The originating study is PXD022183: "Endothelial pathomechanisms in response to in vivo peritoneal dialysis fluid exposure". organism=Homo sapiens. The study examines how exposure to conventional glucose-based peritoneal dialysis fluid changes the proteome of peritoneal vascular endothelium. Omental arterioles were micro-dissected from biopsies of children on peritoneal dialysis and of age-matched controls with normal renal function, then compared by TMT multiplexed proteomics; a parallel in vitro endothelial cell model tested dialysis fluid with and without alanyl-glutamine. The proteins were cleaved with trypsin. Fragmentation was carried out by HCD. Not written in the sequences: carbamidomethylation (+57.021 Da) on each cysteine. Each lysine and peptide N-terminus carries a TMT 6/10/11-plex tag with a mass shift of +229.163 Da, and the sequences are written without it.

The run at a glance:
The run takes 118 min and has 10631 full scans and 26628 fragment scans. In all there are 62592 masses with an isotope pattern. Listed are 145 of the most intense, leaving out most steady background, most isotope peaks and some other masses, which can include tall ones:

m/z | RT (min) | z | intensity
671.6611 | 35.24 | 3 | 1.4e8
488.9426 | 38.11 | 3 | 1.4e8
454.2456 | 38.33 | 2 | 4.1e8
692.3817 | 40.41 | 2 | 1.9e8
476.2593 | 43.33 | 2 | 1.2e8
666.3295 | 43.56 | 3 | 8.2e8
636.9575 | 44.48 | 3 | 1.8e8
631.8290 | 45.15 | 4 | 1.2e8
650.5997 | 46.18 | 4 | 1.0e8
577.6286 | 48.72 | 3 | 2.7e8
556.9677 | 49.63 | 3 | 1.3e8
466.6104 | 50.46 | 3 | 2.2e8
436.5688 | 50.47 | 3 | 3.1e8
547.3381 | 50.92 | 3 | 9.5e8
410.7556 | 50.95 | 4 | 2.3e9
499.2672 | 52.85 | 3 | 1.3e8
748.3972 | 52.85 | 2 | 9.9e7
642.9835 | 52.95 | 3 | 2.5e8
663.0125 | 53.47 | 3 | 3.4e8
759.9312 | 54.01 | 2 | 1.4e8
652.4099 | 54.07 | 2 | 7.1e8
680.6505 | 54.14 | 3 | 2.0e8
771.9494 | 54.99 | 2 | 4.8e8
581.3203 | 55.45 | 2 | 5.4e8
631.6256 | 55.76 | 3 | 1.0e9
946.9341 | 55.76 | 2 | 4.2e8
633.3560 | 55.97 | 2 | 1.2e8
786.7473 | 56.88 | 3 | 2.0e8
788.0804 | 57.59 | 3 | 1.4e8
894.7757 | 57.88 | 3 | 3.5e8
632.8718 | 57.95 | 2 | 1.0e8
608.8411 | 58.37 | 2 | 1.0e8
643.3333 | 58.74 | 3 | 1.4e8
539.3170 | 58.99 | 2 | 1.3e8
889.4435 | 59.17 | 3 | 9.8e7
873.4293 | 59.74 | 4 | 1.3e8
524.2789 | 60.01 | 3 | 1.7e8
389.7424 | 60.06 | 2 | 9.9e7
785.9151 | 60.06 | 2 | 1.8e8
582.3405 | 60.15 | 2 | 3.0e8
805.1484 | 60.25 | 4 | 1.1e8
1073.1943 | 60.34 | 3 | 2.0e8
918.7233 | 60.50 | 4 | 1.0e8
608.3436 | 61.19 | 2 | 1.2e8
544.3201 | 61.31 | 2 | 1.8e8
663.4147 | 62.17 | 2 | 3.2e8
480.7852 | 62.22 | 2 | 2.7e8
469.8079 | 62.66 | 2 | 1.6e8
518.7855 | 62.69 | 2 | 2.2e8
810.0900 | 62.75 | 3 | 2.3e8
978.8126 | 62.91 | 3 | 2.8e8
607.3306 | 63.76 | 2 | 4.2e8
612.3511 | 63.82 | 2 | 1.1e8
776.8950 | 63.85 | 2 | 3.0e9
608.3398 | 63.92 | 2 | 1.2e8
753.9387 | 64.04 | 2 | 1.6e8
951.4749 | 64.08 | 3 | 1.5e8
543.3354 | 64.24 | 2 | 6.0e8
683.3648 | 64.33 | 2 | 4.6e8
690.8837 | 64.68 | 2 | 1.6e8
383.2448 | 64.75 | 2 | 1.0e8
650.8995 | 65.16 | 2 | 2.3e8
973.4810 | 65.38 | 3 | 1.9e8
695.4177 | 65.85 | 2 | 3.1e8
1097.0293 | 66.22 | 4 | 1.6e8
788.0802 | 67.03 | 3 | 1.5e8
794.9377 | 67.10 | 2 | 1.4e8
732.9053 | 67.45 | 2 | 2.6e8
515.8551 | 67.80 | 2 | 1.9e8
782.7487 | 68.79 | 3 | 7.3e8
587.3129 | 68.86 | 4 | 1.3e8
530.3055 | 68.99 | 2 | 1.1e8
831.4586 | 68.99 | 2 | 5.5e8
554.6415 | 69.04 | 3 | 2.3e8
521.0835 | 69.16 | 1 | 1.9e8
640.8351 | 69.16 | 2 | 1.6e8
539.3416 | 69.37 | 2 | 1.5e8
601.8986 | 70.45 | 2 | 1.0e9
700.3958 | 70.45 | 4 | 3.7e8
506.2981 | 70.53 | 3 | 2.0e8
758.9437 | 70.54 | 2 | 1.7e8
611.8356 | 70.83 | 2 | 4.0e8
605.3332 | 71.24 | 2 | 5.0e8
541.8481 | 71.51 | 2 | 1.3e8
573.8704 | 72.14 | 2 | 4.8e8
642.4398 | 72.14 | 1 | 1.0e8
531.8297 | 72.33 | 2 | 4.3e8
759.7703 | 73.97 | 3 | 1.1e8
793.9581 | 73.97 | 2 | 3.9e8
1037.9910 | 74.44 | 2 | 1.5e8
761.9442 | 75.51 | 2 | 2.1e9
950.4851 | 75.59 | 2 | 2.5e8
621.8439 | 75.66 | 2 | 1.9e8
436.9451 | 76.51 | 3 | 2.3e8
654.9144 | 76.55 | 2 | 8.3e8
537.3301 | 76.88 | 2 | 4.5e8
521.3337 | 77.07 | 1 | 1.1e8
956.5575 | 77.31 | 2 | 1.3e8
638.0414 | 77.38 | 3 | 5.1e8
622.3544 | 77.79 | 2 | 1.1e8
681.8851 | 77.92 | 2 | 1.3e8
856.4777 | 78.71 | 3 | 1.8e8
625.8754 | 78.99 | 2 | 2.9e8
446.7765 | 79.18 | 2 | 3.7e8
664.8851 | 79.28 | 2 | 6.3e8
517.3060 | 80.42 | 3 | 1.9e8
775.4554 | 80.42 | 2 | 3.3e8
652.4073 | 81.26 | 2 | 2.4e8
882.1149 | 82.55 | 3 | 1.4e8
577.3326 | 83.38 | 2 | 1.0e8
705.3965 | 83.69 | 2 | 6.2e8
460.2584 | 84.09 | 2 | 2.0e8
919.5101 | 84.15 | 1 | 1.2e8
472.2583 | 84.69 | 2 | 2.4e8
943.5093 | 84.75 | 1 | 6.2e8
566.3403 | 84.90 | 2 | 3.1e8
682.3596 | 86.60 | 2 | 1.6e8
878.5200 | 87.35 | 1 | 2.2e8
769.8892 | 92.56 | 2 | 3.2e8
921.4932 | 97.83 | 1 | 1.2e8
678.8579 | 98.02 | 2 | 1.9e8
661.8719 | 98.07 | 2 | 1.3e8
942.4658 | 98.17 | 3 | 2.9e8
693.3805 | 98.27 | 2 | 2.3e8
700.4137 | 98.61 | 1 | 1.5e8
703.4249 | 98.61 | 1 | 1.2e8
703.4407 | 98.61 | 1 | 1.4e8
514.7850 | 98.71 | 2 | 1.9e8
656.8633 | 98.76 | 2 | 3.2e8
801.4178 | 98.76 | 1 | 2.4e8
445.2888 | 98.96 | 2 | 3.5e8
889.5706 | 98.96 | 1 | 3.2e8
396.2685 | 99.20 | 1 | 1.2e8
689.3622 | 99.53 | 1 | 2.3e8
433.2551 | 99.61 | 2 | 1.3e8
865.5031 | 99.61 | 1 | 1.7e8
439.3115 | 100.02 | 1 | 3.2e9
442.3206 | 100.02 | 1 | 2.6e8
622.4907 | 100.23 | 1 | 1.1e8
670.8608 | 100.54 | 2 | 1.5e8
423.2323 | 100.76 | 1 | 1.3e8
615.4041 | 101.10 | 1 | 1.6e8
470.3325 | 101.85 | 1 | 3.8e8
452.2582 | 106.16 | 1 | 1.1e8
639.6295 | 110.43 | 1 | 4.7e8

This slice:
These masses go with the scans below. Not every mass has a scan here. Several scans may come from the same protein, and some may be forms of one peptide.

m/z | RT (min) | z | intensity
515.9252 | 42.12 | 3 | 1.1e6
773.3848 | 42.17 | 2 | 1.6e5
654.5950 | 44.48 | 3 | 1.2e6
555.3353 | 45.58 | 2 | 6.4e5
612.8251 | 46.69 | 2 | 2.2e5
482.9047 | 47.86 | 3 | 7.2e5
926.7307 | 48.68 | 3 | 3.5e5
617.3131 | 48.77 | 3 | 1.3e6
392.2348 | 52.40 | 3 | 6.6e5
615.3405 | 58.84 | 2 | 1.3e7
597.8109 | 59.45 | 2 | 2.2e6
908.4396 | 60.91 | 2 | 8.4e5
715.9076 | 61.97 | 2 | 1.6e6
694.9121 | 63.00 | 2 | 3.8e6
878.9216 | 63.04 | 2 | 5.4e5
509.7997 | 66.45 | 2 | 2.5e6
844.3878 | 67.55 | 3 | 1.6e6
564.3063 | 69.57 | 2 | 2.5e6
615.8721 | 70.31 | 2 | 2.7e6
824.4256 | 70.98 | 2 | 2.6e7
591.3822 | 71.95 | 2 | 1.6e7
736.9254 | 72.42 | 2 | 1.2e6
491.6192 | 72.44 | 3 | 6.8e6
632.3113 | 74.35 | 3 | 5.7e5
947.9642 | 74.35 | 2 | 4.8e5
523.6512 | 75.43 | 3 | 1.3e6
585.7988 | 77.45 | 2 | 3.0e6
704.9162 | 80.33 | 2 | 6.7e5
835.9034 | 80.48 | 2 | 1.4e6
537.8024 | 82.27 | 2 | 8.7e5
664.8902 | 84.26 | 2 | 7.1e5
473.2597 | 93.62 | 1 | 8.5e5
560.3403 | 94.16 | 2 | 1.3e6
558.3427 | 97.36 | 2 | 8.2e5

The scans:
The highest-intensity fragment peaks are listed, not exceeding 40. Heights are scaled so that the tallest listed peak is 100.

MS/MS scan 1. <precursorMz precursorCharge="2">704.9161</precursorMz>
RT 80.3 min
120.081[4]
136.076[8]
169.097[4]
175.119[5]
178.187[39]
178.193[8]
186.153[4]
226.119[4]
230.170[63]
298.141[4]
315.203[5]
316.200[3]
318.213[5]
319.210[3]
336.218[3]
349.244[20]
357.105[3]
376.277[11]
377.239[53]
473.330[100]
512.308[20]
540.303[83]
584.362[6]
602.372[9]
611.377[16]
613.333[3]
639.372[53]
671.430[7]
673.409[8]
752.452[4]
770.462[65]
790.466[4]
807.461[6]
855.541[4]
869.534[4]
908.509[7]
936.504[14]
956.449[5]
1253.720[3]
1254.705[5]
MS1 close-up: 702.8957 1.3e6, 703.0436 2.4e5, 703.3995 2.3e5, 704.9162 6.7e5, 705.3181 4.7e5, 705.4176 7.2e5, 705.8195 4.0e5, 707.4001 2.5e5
Top candidate: FYVPAEPK - 99%
Protein: Large ribosomal subunit protein uL30 (RPL7, P18124)
Peaks accounted for: imm. F (120.081); imm. Y (136.076); PA internal (169.097); intact tag (230.170); PAE internal (298.141); a1 (349.244); y1 (376.277); b1 (377.239); y2 (473.330); a2 (512.308); b2 (540.303); y3-H2O (584.362); y3 (602.372); a3 (611.377); b3 (639.372); y4 (673.409); y5-H2O (752.452); y5 (770.462); b5 (807.461); y6 (869.534); a6 (908.509); b6 (936.504)

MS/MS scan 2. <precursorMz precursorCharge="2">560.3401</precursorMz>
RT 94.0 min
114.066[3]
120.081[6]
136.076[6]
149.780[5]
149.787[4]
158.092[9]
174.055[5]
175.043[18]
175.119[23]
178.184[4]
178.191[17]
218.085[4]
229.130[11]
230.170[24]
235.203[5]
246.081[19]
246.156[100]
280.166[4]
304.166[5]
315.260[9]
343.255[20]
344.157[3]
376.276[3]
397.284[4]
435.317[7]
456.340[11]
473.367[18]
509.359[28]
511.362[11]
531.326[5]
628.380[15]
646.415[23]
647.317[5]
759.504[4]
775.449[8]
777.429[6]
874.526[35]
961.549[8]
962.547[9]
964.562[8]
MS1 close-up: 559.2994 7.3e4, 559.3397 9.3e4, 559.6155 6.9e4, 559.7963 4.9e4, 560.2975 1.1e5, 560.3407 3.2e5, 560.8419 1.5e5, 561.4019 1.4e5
Top candidate: ILW(kyn)IDAR - 90%
Protein: Prolow-density lipoprotein receptor-related protein 1 (LRP1, Q07954)
Peaks accounted for: y1-NH3 (158.092); y1 (175.119); y2-NH3 (229.130); intact tag (230.170); y2 (246.156); LW(kyn) internal (304.166); a1 (315.260); b1 (343.255); y3-NH3 (344.157); b2 (456.340); b3 (646.415); y5-NH3 (647.317); b4 (759.504); y6 (777.429); b5 (874.526)

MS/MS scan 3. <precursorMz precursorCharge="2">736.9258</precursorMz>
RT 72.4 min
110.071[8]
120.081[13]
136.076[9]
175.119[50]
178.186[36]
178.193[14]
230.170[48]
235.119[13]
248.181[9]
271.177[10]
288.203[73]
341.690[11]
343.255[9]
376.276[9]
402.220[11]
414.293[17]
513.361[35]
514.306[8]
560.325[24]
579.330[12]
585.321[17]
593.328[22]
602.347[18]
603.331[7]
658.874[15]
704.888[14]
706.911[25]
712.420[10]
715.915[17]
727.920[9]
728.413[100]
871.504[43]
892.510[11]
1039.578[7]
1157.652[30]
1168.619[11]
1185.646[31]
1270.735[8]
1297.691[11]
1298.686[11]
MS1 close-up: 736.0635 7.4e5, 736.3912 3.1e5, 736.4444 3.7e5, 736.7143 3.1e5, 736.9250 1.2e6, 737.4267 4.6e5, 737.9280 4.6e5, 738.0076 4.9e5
Top candidate: SERPPIFEIR - 90%
Protein: Prolow-density lipoprotein receptor-related protein 1 (LRP1, Q07954)
Peaks accounted for: imm. F (120.081); y1 (175.119); intact tag (230.170); y2-NH3 (271.177); y2 (288.203); y8++ (514.306); b3-NH3 (585.321); b8++ (593.328); b3 (602.347); precursor-H2O++ (727.920); precursor-NH3++ (728.413); y7 (871.504); b6-NH3 (892.510); b7-NH3 (1039.578); a8 (1157.652); b8-NH3 (1168.619); b8 (1185.646)

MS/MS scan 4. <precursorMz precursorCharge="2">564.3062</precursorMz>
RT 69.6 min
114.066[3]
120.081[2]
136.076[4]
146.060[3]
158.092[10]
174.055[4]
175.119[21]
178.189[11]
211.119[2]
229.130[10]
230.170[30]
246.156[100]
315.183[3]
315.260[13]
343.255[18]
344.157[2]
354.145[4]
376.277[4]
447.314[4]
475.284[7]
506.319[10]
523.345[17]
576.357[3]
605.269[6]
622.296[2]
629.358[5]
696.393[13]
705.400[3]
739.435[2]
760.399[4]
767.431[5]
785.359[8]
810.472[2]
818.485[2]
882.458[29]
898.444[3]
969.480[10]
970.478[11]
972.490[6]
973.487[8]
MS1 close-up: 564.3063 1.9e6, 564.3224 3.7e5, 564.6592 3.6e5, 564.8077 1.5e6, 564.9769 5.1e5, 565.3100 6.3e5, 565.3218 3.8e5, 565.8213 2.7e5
Top candidate: IYW(kyn)ADAR - 90%
Protein: Prolow-density lipoprotein receptor-related protein 1 (LRP1, Q07954)
Peaks accounted for: imm. Y (136.076); y1-NH3 (158.092); y1 (175.119); y2-NH3 (229.130); intact tag (230.170); y2 (246.156); a1 (315.260); b1 (343.255); y3-NH3 (344.157); YW(kyn) internal (354.145); b2 (506.319); y5-NH3 (605.269); y5 (622.296); b3 (696.393); a4 (739.435); b4 (767.431); y6 (785.359); b5 (882.458)

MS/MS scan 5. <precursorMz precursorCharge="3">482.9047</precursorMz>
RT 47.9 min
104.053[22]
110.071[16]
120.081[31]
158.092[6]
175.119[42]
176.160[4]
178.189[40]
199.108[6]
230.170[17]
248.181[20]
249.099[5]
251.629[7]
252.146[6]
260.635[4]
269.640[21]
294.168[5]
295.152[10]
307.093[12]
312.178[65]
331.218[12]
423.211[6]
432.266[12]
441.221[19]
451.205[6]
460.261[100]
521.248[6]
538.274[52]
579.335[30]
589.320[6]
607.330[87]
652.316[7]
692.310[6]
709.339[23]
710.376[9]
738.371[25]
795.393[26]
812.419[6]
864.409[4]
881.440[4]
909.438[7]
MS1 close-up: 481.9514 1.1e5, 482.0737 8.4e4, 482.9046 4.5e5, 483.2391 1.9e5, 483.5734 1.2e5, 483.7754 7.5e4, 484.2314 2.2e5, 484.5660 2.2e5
Top candidate: TEFMGNPEHR - 99%
Protein: Sialoadhesin (SIGLEC1, Q9BZZ2)
Peaks accounted for: imm. M (104.053); imm. H (110.071); imm. F (120.081); y1-NH3 (158.092); y1 (175.119); intact tag (230.170); y4-H2O++ (260.635); y4++ (269.640); y2-H2O (294.168); y2-NH3 (295.152); y2 (312.178); b1 (331.218); y3-H2O (423.211); a2 (432.266); y3 (441.221); b2 (460.261); y4-NH3 (521.248); y4 (538.274); a3 (579.335); b3-H2O (589.320); b3 (607.330); y5 (652.316); y6-NH3 (692.310); y6 (709.339); a4 (710.376); b4 (738.371); b5 (795.393); a6 (881.440); b6 (909.438)

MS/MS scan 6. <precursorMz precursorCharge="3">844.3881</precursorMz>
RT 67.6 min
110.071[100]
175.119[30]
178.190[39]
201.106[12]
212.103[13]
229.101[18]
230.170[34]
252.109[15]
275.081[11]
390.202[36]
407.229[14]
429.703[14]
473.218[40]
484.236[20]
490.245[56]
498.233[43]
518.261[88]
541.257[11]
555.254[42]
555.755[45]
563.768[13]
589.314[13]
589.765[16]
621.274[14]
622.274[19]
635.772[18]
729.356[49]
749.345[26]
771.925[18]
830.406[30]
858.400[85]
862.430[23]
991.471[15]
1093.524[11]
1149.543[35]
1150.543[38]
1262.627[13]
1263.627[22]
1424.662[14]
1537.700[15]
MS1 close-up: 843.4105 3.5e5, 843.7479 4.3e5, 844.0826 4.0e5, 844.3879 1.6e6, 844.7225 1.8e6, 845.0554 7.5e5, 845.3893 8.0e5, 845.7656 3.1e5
Top candidate: CQPNEHNCLGTELCVPMSR - 99%
Protein: Prolow-density lipoprotein receptor-related protein 1 (LRP1, Q07954)
Peaks accounted for: imm. H (110.071); y1 (175.119); PM-CO internal (201.106); PN internal (212.103); PM internal (229.101); intact tag (230.170); HN internal (252.109); NC internal (275.081); b1 (390.202); y4-NH3 (473.218); y4 (490.245); b6++ (498.233); b2 (518.261); b7++ (555.254); b7++ isotope (555.755); y5 (589.314); b4 (729.356); y6 (749.345); a5 (830.406); b5 (858.400); y7 (862.430); y8 (991.471); y10 (1149.543); y10 isotope (1150.543); y11 (1262.627)

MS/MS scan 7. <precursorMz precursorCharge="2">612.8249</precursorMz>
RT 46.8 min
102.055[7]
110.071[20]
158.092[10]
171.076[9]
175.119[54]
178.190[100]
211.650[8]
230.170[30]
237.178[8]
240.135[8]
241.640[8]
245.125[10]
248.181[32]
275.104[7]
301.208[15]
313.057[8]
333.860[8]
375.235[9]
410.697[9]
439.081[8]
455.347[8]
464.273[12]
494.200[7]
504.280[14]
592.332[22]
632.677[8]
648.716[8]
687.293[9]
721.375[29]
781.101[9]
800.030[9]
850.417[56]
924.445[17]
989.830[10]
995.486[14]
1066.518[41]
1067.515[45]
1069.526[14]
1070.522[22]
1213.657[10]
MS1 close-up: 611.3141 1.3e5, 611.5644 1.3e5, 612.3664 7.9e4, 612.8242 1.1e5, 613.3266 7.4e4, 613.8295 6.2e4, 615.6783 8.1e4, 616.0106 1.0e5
Top candidate: AYQEELSR - 99%
Protein: TRIO and F-actin-binding protein (TRIOBP, Q9H2D6)
Peaks accounted for: imm. E (102.055); y1-NH3 (158.092); y1 (175.119); intact tag (230.170); y2-NH3 (245.125); b1 (301.208); y3 (375.235); b2 (464.273); y4 (504.280); b3 (592.332); b4 (721.375); b5 (850.417); y7 (924.445)

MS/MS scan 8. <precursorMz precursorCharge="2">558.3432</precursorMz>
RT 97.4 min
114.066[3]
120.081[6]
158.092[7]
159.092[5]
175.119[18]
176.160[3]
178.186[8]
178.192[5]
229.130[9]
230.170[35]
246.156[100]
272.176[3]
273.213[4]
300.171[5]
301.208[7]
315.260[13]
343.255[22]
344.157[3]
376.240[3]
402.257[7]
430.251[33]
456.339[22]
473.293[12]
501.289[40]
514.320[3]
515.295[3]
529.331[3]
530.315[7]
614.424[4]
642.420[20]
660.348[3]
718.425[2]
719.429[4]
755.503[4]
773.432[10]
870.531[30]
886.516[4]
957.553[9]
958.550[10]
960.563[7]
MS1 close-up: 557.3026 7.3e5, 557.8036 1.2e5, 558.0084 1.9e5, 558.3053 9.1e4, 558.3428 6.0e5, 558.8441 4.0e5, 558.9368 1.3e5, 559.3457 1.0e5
Against scan 2, the neutral mass is about 3.99 Da lighter. Recurring here: that scan's b1, b2, y1 and y2. Moved by the same mass: scan 2's b3 to 642.420, b4 to 755.503, b5 to 870.531, y6 to 773.432.
Top candidate: ILWIDAR - 99%
Protein: Prolow-density lipoprotein receptor-related protein 1 (LRP1, Q07954)
Peaks accounted for: y1-NH3 (158.092); imm. W (159.092); y1 (175.119); y2-NH3 (229.130); intact tag (230.170); y2 (246.156); LW-CO internal (272.176); LW internal (300.171); a1 (315.260); b1 (343.255); y3-NH3 (344.157); b2 (456.339); a3 (614.424); b3 (642.420); y5 (660.348); b4 (755.503); y6 (773.432); b5 (870.531)

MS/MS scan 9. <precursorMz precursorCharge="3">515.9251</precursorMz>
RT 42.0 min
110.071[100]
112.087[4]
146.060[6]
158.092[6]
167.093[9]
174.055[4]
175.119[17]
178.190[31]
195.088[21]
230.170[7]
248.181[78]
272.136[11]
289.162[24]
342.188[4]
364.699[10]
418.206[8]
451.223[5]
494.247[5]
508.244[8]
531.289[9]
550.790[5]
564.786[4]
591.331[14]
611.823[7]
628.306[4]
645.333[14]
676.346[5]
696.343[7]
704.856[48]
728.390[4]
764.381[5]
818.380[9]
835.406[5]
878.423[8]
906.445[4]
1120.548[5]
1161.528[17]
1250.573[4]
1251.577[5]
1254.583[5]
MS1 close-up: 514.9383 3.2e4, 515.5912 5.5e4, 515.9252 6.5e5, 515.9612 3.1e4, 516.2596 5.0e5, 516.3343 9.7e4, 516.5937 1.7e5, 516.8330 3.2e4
Top candidate: HGESAW(kyn)NLENR - 90%
Protein: Phosphoglycerate mutase 1 (PGAM1, P18669)
Peaks accounted for: imm. H (110.071); imm. R-NH3 (112.087); y1-NH3 (158.092); y1 (175.119); intact tag (230.170); y2-NH3 (272.136); y2 (289.162); y3 (418.206); b6++ (451.223); b7++ (508.244); y4 (531.289); b8++ (564.786); y5-NH3 (628.306); y5 (645.333); y6-NH3 (818.380); y6 (835.406); y7 (906.445); y10-H2O (1161.528)

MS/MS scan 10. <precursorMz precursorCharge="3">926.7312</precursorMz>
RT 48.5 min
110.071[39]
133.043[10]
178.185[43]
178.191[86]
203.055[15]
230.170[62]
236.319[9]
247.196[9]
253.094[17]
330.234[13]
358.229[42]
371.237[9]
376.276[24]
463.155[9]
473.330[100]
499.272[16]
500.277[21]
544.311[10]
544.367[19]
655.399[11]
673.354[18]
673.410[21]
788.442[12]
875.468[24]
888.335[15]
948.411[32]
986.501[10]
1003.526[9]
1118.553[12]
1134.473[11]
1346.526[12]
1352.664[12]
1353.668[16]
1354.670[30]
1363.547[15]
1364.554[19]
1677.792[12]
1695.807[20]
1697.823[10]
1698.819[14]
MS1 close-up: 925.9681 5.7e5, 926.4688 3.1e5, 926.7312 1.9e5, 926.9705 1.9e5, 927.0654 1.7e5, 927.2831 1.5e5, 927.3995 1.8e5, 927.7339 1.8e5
Top candidate: QWECDGENDCHDQSDEAPK - 99%
Protein: Prolow-density lipoprotein receptor-related protein 1 (LRP1, Q07954)
Peaks accounted for: imm. H (110.071); imm. C(cam) (133.043); intact tag (230.170); HD internal (253.094); a1 (330.234); b1 (358.229); y1 (376.276); y2 (473.330); b2 (544.311); y3 (544.367); y4-H2O (655.399); b3 (673.354); y4 (673.410); y5 (788.442); y6 (875.468); b12++ (888.335); b5 (948.411); y7-NH3 (986.501); y7 (1003.526); y8 (1118.553); b7 (1134.473); b9-NH3 (1346.526); b9 (1363.547); b9 isotope (1364.554)

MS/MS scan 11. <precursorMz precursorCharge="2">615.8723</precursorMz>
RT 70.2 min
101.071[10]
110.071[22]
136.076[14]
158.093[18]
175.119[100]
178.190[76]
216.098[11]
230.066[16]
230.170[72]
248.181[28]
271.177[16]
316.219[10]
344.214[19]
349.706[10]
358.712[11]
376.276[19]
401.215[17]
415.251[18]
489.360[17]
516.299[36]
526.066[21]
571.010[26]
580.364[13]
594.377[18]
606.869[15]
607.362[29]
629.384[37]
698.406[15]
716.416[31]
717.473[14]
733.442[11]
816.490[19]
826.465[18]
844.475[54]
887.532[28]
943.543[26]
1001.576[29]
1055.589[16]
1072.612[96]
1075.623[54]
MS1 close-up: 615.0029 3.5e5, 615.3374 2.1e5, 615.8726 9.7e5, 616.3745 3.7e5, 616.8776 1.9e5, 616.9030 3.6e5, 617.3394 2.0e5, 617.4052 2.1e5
Top candidate: NATLSQVLR - 99%
Protein: Protein FAM114A2 (FAM114A2, Q9NRY5)
Peaks accounted for: imm. Q (101.071); y1-NH3 (158.093); y1 (175.119); SQ internal (216.098); intact tag (230.170); y2-NH3 (271.177); a1 (316.219); b1 (344.214); b2 (415.251); b3 (516.299); precursor-H2O++ (606.869); precursor-NH3++ (607.362); b4 (629.384); b5-H2O (698.406); b5 (716.416); y7 (816.490); b6-H2O (826.465); b6 (844.475); y8 (887.532); b7 (943.543)

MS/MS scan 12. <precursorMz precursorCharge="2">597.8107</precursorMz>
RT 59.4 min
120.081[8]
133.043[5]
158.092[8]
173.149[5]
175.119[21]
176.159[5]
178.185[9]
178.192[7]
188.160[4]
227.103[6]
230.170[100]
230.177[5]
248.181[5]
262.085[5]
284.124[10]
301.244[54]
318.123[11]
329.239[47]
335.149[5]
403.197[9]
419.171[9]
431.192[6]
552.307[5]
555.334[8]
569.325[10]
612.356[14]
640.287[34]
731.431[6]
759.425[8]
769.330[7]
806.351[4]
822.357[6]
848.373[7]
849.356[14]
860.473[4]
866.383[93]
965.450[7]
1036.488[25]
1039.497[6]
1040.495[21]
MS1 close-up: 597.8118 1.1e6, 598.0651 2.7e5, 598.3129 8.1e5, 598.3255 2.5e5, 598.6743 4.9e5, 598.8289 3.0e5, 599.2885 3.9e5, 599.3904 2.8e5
Top candidate: VPEGFTCR - 99%
Protein: Latent-transforming growth factor beta-binding protein 4 (LTBP4, Q8N2S1)
Peaks accounted for: imm. F (120.081); imm. C(cam) (133.043); y1-NH3 (158.092); y1 (175.119); PE internal (227.103); intact tag (230.170); TC internal (262.085); PEG internal (284.124); a1 (301.244); y2-NH3 (318.123); b1 (329.239); y2 (335.149); y3-NH3 (419.171); PEGF internal (431.192); b3 (555.334); b4 (612.356); y5 (640.287); a5 (731.431); b5 (759.425); y6 (769.330); y7-H2O (848.373); y7-NH3 (849.356); b6 (860.473); y7 (866.383)

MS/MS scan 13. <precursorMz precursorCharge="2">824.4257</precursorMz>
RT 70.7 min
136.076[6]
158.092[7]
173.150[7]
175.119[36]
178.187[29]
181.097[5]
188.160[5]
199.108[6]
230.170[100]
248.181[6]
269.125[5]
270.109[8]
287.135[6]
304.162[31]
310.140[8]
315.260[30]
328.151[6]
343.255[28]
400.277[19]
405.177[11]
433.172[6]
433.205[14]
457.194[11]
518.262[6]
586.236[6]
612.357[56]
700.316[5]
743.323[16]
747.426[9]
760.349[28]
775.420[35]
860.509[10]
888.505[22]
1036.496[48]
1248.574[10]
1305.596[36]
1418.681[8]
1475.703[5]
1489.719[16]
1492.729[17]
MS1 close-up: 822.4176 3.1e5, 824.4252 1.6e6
Top candidate: IGPDYIPTEEER - 99%
Protein: OCIA domain-containing protein 1 (OCIAD1, Q9NX40)
Peaks accounted for: imm. Y (136.076); y1-NH3 (158.092); y1 (175.119); PT-H2O internal (181.097); PT internal (199.108); intact tag (230.170); GPD internal (270.109); y2-NH3 (287.135); y2 (304.162); PTE-H2O internal (310.140); a1 (315.260); PTE internal (328.151); b1 (343.255); b2 (400.277); GPDY internal (433.172); y3 (433.205); PTEE internal (457.194); PTEEE internal (586.236); b4 (612.357); y6-NH3 (743.323); a5 (747.426); y6 (760.349); b5 (775.420); a6 (860.509); b6 (888.505); y8 (1036.496); y10 (1248.574); y11 (1305.596)

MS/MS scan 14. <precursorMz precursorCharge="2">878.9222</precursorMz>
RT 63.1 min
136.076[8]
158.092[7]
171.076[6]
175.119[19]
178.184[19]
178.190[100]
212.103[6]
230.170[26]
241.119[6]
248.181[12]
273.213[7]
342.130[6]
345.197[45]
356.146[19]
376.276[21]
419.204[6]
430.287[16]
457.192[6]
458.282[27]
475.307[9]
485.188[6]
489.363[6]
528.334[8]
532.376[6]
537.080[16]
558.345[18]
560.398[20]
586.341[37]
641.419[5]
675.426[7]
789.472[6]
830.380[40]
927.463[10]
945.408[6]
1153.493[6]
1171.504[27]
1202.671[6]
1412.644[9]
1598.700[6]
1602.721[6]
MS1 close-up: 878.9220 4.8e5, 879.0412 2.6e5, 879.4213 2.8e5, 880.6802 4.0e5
Top candidate: DLQPEDSGSYNFR - 99%
Protein: Sialoadhesin (SIGLEC1, Q9BZZ2)
Peaks accounted for: imm. Y (136.076); y1-NH3 (158.092); y1 (175.119); intact tag (230.170); PED internal (342.130); b1 (345.197); y3-NH3 (419.204); a2 (430.287); b2 (458.282); a3 (558.345); b3 (586.341); y7 (830.380); b6 (927.463); y8 (945.408); y10-H2O (1153.493); y10 (1171.504); y12 (1412.644)

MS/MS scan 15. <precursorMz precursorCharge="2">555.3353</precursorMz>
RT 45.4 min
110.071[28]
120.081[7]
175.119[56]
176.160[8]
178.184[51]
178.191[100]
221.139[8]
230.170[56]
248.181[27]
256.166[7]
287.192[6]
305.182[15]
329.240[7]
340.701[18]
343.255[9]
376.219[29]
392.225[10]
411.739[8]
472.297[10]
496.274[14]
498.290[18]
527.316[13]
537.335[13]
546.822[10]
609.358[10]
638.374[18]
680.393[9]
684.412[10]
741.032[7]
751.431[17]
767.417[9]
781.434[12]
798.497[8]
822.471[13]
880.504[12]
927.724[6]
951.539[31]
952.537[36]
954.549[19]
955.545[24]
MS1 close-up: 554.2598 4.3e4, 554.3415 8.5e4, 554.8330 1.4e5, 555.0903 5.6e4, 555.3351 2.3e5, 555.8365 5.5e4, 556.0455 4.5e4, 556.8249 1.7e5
Top candidate: LEHAAALR - 99%
Protein: GRIP1-associated protein 1 (GRIPAP1, Q4V328)
Peaks accounted for: imm. H (110.071); y1 (175.119); intact tag (230.170); AAL internal (256.166); b4++ (340.701); b1 (343.255); b5++ (376.219); b6++ (411.739); b2 (472.297); precursor-NH3++ (546.822); b3 (609.358); y6 (638.374); b4 (680.393); b5 (751.431); y7 (767.417); b6 (822.471)

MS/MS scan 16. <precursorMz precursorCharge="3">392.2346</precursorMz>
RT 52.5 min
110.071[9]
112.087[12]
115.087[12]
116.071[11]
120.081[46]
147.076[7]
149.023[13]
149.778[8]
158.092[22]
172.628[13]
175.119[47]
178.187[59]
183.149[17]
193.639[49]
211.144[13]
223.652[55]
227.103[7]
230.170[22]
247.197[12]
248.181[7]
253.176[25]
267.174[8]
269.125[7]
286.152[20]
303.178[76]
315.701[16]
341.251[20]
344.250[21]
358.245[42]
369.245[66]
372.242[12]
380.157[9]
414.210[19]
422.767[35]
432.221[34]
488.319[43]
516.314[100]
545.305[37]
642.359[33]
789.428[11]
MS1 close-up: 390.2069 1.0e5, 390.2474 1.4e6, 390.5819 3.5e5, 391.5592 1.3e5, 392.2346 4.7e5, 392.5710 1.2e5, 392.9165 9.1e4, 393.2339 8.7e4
Top candidate: RFPLEQR - 99%
Protein: Mitochondrial disaggregase (CLPB, Q9H078)
Peaks accounted for: imm. R-NH3 (112.087); imm. F (120.081); y1-NH3 (158.092); y1 (175.119); PL-CO internal (183.149); b1++ (193.639); PL internal (211.144); intact tag (230.170); b2++ (267.174); y2-NH3 (286.152); y2 (303.178); b3++ (315.701); b4++ (372.242); y3-H2O (414.210); y3 (432.221); b2-NH3 (516.314); y4 (545.305); y5 (642.359); y6 (789.428)

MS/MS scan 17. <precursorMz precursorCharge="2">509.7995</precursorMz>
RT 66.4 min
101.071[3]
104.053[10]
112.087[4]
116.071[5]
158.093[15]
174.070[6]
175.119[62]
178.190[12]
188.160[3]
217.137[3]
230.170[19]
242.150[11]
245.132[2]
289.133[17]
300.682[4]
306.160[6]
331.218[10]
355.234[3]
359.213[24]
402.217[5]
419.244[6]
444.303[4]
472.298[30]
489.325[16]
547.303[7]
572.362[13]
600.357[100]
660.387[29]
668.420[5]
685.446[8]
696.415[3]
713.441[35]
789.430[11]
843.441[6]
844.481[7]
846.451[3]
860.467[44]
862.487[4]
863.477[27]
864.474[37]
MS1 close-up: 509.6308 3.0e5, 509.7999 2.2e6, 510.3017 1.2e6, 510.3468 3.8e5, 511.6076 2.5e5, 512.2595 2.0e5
Top candidate: EIGALMR - 98%
Protein: TRIO and F-actin-binding protein (TRIOBP, Q9H2D6)
Peaks accounted for: imm. M (104.053); imm. R-NH3 (112.087); y1-NH3 (158.093); y1 (175.119); LM-CO internal (217.137); intact tag (230.170); IGA internal (242.150); LM internal (245.132); y2-NH3 (289.133); y2 (306.160); a1 (331.218); IGAL internal (355.234); b1 (359.213); y3-NH3 (402.217); y3 (419.244); a2 (444.303); b2 (472.298); y5 (547.303); a4 (572.362); b4 (600.357); y6 (660.387); a5 (685.446); b5 (713.441); b6 (844.481)

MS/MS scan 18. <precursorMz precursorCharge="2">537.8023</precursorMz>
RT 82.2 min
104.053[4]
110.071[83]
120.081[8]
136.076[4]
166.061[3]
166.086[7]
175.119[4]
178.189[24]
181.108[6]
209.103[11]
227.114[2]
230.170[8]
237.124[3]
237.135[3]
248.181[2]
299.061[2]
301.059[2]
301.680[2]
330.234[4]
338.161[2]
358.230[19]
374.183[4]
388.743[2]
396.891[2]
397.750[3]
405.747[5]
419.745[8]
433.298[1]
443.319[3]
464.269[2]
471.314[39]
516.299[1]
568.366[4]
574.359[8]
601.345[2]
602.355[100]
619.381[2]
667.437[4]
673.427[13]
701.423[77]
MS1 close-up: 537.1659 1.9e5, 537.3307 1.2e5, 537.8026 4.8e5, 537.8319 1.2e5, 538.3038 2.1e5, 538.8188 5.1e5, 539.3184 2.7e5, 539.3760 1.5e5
Top candidate: QLMVHAF - 98%
Protein: Dual specificity mitogen-activated protein kinase kinase 1 (MAP2K1, Q02750)
Peaks accounted for: imm. M (104.053); imm. H (110.071); imm. F (120.081); y1 (166.086); HA-CO internal (181.108); HA internal (209.103); intact tag (230.170); y2 (237.124); VH internal (237.135); a1 (330.234); b1 (358.230); y3 (374.183); b5++ (419.745); a2 (443.319); b2 (471.314); a3 (574.359); b3 (602.355); a4 (673.427); b4 (701.423)

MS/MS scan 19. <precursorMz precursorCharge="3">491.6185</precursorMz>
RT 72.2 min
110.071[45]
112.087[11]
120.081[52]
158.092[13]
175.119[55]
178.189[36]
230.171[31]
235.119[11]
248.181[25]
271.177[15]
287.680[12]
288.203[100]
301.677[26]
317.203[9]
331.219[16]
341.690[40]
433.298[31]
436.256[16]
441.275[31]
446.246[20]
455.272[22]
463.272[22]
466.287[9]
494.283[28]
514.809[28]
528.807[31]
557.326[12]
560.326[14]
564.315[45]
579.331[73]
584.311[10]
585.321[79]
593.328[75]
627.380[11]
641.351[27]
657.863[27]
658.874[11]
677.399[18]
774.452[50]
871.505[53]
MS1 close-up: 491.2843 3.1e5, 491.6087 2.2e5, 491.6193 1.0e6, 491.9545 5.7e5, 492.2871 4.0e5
Same neutral mass as scan 3, at another charge and at about the same time. Recurring here: scan 3's b8++, y1, y2 and y7.
Top candidate: SERPPIFEIR - 99%
Protein: Prolow-density lipoprotein receptor-related protein 1 (LRP1, Q07954)
Peaks accounted for: imm. R-NH3 (112.087); imm. F (120.081); y1-NH3 (158.092); y1 (175.119); intact tag (230.171); y2-NH3 (271.177); y2 (288.203); b3++ (301.677); b1 (317.203); b4-NH3++ (341.690); y7++ (436.256); b2 (446.246); b6++ (455.272); b7++ (528.807); y4 (564.315); PPIFE internal (584.311); b3-NH3 (585.321); b8++ (593.328); b9-NH3++ (641.351); y5 (677.399); y6 (774.452); y7 (871.505)

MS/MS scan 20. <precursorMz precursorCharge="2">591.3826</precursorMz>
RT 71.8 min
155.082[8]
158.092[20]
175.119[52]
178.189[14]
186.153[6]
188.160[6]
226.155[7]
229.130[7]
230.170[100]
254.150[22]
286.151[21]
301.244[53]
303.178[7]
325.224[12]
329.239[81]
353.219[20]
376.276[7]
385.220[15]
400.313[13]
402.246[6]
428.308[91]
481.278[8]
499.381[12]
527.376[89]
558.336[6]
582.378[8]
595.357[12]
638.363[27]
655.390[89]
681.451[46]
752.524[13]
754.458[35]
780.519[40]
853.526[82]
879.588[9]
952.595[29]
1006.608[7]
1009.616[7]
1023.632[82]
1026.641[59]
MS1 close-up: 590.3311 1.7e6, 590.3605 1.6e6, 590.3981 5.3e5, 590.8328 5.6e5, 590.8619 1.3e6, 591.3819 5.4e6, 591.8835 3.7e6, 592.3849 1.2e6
Top candidate: VVVPGVVGAR - 99%
Protein: Sulfite oxidase, mitochondrial (SUOX, P51687)
Peaks accounted for: PG internal (155.082); y1-NH3 (158.092); y1 (175.119); y2-NH3 (229.130); intact tag (230.170); VPG internal (254.150); y3-NH3 (286.151); a1 (301.244); y3 (303.178); b1 (329.239); VVPG internal (353.219); y4-NH3 (385.220); a2 (400.313); y4 (402.246); b2 (428.308); PGVVGA internal (481.278); a3 (499.381); b3 (527.376); y6 (558.336); precursor-H2O++ (582.378); y7-NH3 (638.363); y7 (655.390); b5 (681.451); a6 (752.524); y8 (754.458); b6 (780.519); y9 (853.526); b7 (879.588)

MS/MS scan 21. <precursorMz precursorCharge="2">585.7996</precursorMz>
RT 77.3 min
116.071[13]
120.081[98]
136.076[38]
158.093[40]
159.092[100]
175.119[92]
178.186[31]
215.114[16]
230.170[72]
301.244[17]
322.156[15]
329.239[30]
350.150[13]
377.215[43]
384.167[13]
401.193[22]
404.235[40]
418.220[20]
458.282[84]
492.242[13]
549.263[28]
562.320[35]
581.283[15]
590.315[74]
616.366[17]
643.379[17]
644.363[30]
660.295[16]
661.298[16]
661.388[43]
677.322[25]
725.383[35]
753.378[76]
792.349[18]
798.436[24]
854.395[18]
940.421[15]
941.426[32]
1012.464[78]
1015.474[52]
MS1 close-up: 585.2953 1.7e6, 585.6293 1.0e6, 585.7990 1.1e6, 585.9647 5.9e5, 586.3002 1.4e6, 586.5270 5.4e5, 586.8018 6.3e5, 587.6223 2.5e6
Top candidate: SSWYWGR - 98%
Protein: Adapter molecule crk (CRK, P46108)
Peaks accounted for: imm. Y (136.076); y1-NH3 (158.093); imm. W (159.092); y1 (175.119); y2-NH3 (215.114); intact tag (230.170); y3-NH3 (401.193); b2 (404.235); y3 (418.220); a3 (562.320); y4 (581.283); b3 (590.315); a4 (725.383); b4 (753.378); y6 (854.395)

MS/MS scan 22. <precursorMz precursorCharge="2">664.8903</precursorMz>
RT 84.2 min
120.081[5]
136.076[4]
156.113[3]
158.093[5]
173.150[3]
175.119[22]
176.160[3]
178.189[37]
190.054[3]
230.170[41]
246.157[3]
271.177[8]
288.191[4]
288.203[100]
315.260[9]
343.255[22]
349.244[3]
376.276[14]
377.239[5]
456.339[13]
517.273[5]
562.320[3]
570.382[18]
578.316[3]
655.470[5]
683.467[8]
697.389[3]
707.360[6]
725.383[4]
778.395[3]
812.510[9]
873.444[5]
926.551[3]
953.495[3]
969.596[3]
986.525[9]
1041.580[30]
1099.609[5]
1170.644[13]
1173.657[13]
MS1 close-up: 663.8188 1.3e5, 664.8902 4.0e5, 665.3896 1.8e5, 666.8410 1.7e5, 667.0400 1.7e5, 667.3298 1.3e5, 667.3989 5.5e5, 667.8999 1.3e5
Top candidate: LINLEGGDIR - 99%
Protein: Isoleucine--tRNA ligase, mitochondrial (IARS2, Q9NSE4)
Peaks accounted for: y1-NH3 (158.093); y1 (175.119); intact tag (230.170); y2-NH3 (271.177); y2 (288.203); a1 (315.260); b1 (343.255); b2 (456.339); y5 (517.273); b3 (570.382); a4 (655.470); b4 (683.467); b5 (812.510); y8 (873.444); b7 (926.551); y9 (986.525); b8 (1041.580)

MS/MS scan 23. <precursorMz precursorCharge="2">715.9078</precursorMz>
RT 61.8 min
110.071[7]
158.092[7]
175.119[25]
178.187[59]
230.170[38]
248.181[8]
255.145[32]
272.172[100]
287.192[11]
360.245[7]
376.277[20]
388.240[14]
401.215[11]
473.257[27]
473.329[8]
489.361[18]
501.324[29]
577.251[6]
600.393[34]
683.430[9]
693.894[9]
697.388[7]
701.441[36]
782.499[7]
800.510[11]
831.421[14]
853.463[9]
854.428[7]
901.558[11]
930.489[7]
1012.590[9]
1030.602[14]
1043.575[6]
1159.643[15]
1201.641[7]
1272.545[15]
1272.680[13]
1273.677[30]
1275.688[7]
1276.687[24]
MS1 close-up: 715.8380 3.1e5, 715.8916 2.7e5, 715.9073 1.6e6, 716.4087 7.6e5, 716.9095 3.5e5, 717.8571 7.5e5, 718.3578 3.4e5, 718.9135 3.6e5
Top candidate: GTLVTVTEEPR - 99%
Protein: Sialoadhesin (SIGLEC1, Q9BZZ2)
Peaks accounted for: y1-NH3 (158.092); y1 (175.119); intact tag (230.170); y2-NH3 (255.145); y2 (272.172); b1 (287.192); a2 (360.245); b2 (388.240); y3 (401.215); a3 (473.329); b3 (501.324); b4 (600.393); b5-H2O (683.430); b5 (701.441); b6-H2O (782.499); b6 (800.510); y7 (831.421); b7 (901.558); y8 (930.489); b8-H2O (1012.590); b8 (1030.602); y9 (1043.575); b9 (1159.643)

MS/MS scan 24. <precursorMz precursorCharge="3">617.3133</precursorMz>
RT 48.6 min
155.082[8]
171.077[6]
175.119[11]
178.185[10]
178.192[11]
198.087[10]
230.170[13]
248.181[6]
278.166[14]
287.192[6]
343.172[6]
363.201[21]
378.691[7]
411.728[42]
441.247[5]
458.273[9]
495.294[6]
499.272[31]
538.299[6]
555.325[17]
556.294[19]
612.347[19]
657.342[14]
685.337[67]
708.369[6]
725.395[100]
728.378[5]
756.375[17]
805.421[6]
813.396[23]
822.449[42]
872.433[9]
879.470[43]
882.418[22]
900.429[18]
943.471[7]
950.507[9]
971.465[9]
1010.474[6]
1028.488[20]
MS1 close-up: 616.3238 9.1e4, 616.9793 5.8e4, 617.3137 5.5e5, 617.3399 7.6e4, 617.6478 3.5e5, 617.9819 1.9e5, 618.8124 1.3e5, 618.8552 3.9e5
Top candidate: no confident match

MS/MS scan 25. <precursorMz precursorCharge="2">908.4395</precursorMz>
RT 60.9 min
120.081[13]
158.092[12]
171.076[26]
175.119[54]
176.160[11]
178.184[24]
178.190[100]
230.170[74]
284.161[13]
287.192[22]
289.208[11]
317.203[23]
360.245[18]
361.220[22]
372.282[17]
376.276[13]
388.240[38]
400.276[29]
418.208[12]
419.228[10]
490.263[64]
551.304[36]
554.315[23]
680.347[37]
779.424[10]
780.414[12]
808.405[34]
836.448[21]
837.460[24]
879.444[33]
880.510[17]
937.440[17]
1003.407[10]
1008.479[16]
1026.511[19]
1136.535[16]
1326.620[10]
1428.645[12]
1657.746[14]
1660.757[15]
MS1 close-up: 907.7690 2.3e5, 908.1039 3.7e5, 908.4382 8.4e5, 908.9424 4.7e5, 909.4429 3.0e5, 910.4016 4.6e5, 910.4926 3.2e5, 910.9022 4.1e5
Top candidate: SAYEQAFQGDESVR - 99%
Protein: Prolow-density lipoprotein receptor-related protein 1 (LRP1, Q07954)
Peaks accounted for: imm. F (120.081); y1-NH3 (158.092); y1 (175.119); intact tag (230.170); a1 (289.208); b1 (317.203); a2 (360.245); y3 (361.220); b2 (388.240); y4 (490.263); b3 (551.304); b4 (680.347); a5 (780.414); b5 (808.405); b6 (879.444); y8 (937.440); y9 (1008.479); b7 (1026.511); y10 (1136.535); b10 (1326.620); y12 (1428.645)

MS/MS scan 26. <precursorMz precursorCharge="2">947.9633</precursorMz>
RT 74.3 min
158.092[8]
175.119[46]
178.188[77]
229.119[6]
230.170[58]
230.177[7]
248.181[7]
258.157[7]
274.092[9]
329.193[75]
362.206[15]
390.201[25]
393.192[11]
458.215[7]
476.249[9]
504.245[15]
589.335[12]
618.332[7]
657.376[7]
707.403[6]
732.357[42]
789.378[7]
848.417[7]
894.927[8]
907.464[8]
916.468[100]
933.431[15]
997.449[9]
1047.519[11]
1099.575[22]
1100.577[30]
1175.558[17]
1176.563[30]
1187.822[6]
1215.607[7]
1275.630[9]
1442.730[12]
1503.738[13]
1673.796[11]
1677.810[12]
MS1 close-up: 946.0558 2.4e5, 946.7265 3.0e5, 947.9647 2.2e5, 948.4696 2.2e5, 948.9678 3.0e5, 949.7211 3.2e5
Top candidate: CNLDGSGLEVIDAM(ox)R - 99%
Protein: Prolow-density lipoprotein receptor-related protein 1 (LRP1, Q07954)
Peaks accounted for: y1-NH3 (158.092); y1 (175.119); intact tag (230.170); y2-CH4SO (258.157); y3-CH4SO (329.193); a1 (362.206); b1 (390.201); y3 (393.192); a2 (476.249); b2 (504.245); a3 (589.335); b4 (732.357); b5 (789.378); b7 (933.431); y11-CH4SO (1099.575); y11-CH4SO isotope (1100.577); b9 (1175.558)

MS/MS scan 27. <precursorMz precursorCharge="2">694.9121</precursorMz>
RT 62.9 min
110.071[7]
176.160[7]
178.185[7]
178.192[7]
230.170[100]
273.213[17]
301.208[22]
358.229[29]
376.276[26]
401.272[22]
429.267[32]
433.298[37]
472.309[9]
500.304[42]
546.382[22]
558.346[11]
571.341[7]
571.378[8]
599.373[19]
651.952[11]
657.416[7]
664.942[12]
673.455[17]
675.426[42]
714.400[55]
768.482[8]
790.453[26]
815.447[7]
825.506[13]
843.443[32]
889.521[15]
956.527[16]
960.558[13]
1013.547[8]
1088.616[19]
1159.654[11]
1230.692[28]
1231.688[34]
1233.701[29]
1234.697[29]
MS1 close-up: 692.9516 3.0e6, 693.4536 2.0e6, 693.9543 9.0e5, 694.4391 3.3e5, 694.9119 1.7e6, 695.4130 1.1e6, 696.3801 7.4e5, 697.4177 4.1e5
Top candidate: AGAAVDELGK - 99%
Protein: Phosphatidylethanolamine-binding protein 1 (PEBP1, P30086)
Peaks accounted for: intact tag (230.170); a1 (273.213); b1 (301.208); b2 (358.229); y1 (376.276); a3 (401.272); b3 (429.267); y2 (433.298); a4 (472.309); b4 (500.304); y3 (546.382); a5 (571.378); b5 (599.373); y4-H2O (657.416); y4 (675.426); b6 (714.400); y5 (790.453); a7 (815.447); b7 (843.443); y6 (889.521); b8 (956.527); y7 (960.558); b9 (1013.547); y9 (1088.616)

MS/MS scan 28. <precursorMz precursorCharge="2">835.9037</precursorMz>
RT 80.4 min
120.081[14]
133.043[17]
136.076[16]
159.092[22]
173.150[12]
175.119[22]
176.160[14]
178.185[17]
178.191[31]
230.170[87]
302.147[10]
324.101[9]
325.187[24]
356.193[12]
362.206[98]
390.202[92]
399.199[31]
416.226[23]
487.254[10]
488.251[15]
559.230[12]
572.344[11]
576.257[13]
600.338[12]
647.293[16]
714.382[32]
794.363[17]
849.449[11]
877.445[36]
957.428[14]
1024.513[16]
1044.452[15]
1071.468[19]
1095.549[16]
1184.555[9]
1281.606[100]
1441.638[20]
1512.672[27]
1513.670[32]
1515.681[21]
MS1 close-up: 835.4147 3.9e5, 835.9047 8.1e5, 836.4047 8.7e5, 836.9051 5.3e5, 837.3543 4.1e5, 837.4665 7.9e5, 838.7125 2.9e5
Top candidate: CPLNYFACPSGR - 99%
Protein: Prolow-density lipoprotein receptor-related protein 1 (LRP1, Q07954)
Peaks accounted for: imm. F (120.081); imm. C(cam) (133.043); imm. Y (136.076); y1 (175.119); intact tag (230.170); y3-NH3 (302.147); PLN internal (325.187); a1 (362.206); b1 (390.202); y4-NH3 (399.199); y4 (416.226); b2 (487.254); PLNY internal (488.251); y5-NH3 (559.230); a3 (572.344); y5 (576.257); b3 (600.338); y6 (647.293); b4 (714.382); y7 (794.363); a5 (849.449); b5 (877.445); y8 (957.428); b6 (1024.513); y9 (1071.468); b7 (1095.549); y10 (1184.555); y11 (1281.606)

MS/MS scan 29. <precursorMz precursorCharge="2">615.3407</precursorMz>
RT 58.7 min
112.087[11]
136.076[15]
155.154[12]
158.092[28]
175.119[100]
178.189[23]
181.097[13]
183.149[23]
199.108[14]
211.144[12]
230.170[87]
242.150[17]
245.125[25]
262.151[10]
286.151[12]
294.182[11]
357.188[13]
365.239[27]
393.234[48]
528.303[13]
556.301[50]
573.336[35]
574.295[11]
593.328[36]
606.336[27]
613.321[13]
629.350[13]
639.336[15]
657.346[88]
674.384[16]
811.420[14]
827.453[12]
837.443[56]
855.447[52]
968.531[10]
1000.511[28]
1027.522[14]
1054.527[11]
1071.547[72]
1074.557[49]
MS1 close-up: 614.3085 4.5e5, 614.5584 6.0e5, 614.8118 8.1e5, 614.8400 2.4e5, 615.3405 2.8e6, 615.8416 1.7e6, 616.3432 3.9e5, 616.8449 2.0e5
Top candidate: YYTPTISR - 99%
Protein: Proteasome subunit beta type-2 (PSMB2, P49721)
Peaks accounted for: imm. R-NH3 (112.087); imm. Y (136.076); y1-NH3 (158.092); y1 (175.119); TP-H2O internal (181.097); TP internal (199.108); intact tag (230.170); y2-NH3 (245.125); y2 (262.151); a1 (365.239); b1 (393.234); a2 (528.303); b2 (556.301); y5 (573.336); precursor-H2O++ (606.336); a3 (629.350); b3-H2O (639.336); b3 (657.346); y6 (674.384); a5 (827.453); y7 (837.443); b5 (855.447); b6 (968.531)

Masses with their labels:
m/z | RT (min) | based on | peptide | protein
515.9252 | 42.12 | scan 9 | HGESAW(kyn)NLENR | PGAM1
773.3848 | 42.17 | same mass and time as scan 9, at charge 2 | HGESAW(kyn)NLENR | PGAM1
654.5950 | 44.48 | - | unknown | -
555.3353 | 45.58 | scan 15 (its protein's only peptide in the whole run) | LEHAAALR | GRIPAP1 (rests on one peptide)
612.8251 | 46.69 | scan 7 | AYQEELSR | TRIOBP
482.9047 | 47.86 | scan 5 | TEFMGNPEHR | SIGLEC1
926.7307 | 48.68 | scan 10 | QWECDGENDCHDQSDEAPK | LRP1
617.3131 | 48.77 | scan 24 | unknown | -
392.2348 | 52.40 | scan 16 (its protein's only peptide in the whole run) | RFPLEQR | CLPB (rests on one peptide)
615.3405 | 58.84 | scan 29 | YYTPTISR | PSMB2
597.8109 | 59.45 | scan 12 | VPEGFTCR | LTBP4
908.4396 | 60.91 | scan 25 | SAYEQAFQGDESVR | LRP1
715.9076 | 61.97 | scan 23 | GTLVTVTEEPR | SIGLEC1
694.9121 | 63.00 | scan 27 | AGAAVDELGK | PEBP1
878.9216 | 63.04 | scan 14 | DLQPEDSGSYNFR | SIGLEC1
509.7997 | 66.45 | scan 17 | EIGALMR | TRIOBP
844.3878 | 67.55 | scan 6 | CQPNEHNCLGTELCVPMSR | LRP1
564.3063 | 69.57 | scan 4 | IYW(kyn)ADAR | LRP1
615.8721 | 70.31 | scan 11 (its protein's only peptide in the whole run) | NATLSQVLR | FAM114A2 (rests on one peptide)
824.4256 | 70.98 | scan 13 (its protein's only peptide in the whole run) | IGPDYIPTEEER | OCIAD1 (rests on one peptide)
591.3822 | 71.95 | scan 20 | VVVPGVVGAR | SUOX
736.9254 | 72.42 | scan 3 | SERPPIFEIR | LRP1
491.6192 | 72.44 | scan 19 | SERPPIFEIR | LRP1
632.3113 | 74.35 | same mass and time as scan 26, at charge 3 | CNLDGSGLEVIDAM(ox)R | LRP1
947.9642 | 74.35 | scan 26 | CNLDGSGLEVIDAM(ox)R | LRP1
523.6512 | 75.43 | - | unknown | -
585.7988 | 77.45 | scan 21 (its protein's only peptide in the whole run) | SSWYWGR | CRK (rests on one peptide)
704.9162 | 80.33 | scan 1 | FYVPAEPK | RPL7
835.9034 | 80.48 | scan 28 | CPLNYFACPSGR | LRP1
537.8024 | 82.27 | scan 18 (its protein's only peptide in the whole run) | QLMVHAF | MAP2K1 (rests on one peptide)
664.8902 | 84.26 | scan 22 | LINLEGGDIR | IARS2
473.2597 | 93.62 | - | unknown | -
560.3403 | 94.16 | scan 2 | ILW(kyn)IDAR | LRP1
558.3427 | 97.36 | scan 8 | ILWIDAR | LRP1

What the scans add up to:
- Scans 2, 3, 4, 6, 8, 10, 19, 25, 26 and 28: 8 peptides of Prolow-density lipoprotein receptor-related protein 1 (LRP1, Q07954). These scans cover residues 72-90, 784-793, 1448-1454, 1769-1783, 2696-2707, 2875-2893, 3203-3209 and 3888-3901 of its 4544 residues.
- Scans 5, 14 and 23: 3 peptides of Sialoadhesin (SIGLEC1, Q9BZZ2). These scans cover residues 87-96, 104-116 and 130-140 of its 1709 residues.
- Scans 7 and 17: 2 peptides of TRIO and F-actin-binding protein (TRIOBP, Q9H2D6). These scans cover residues 2165-2172 and 2215-2221 of its 2365 residues.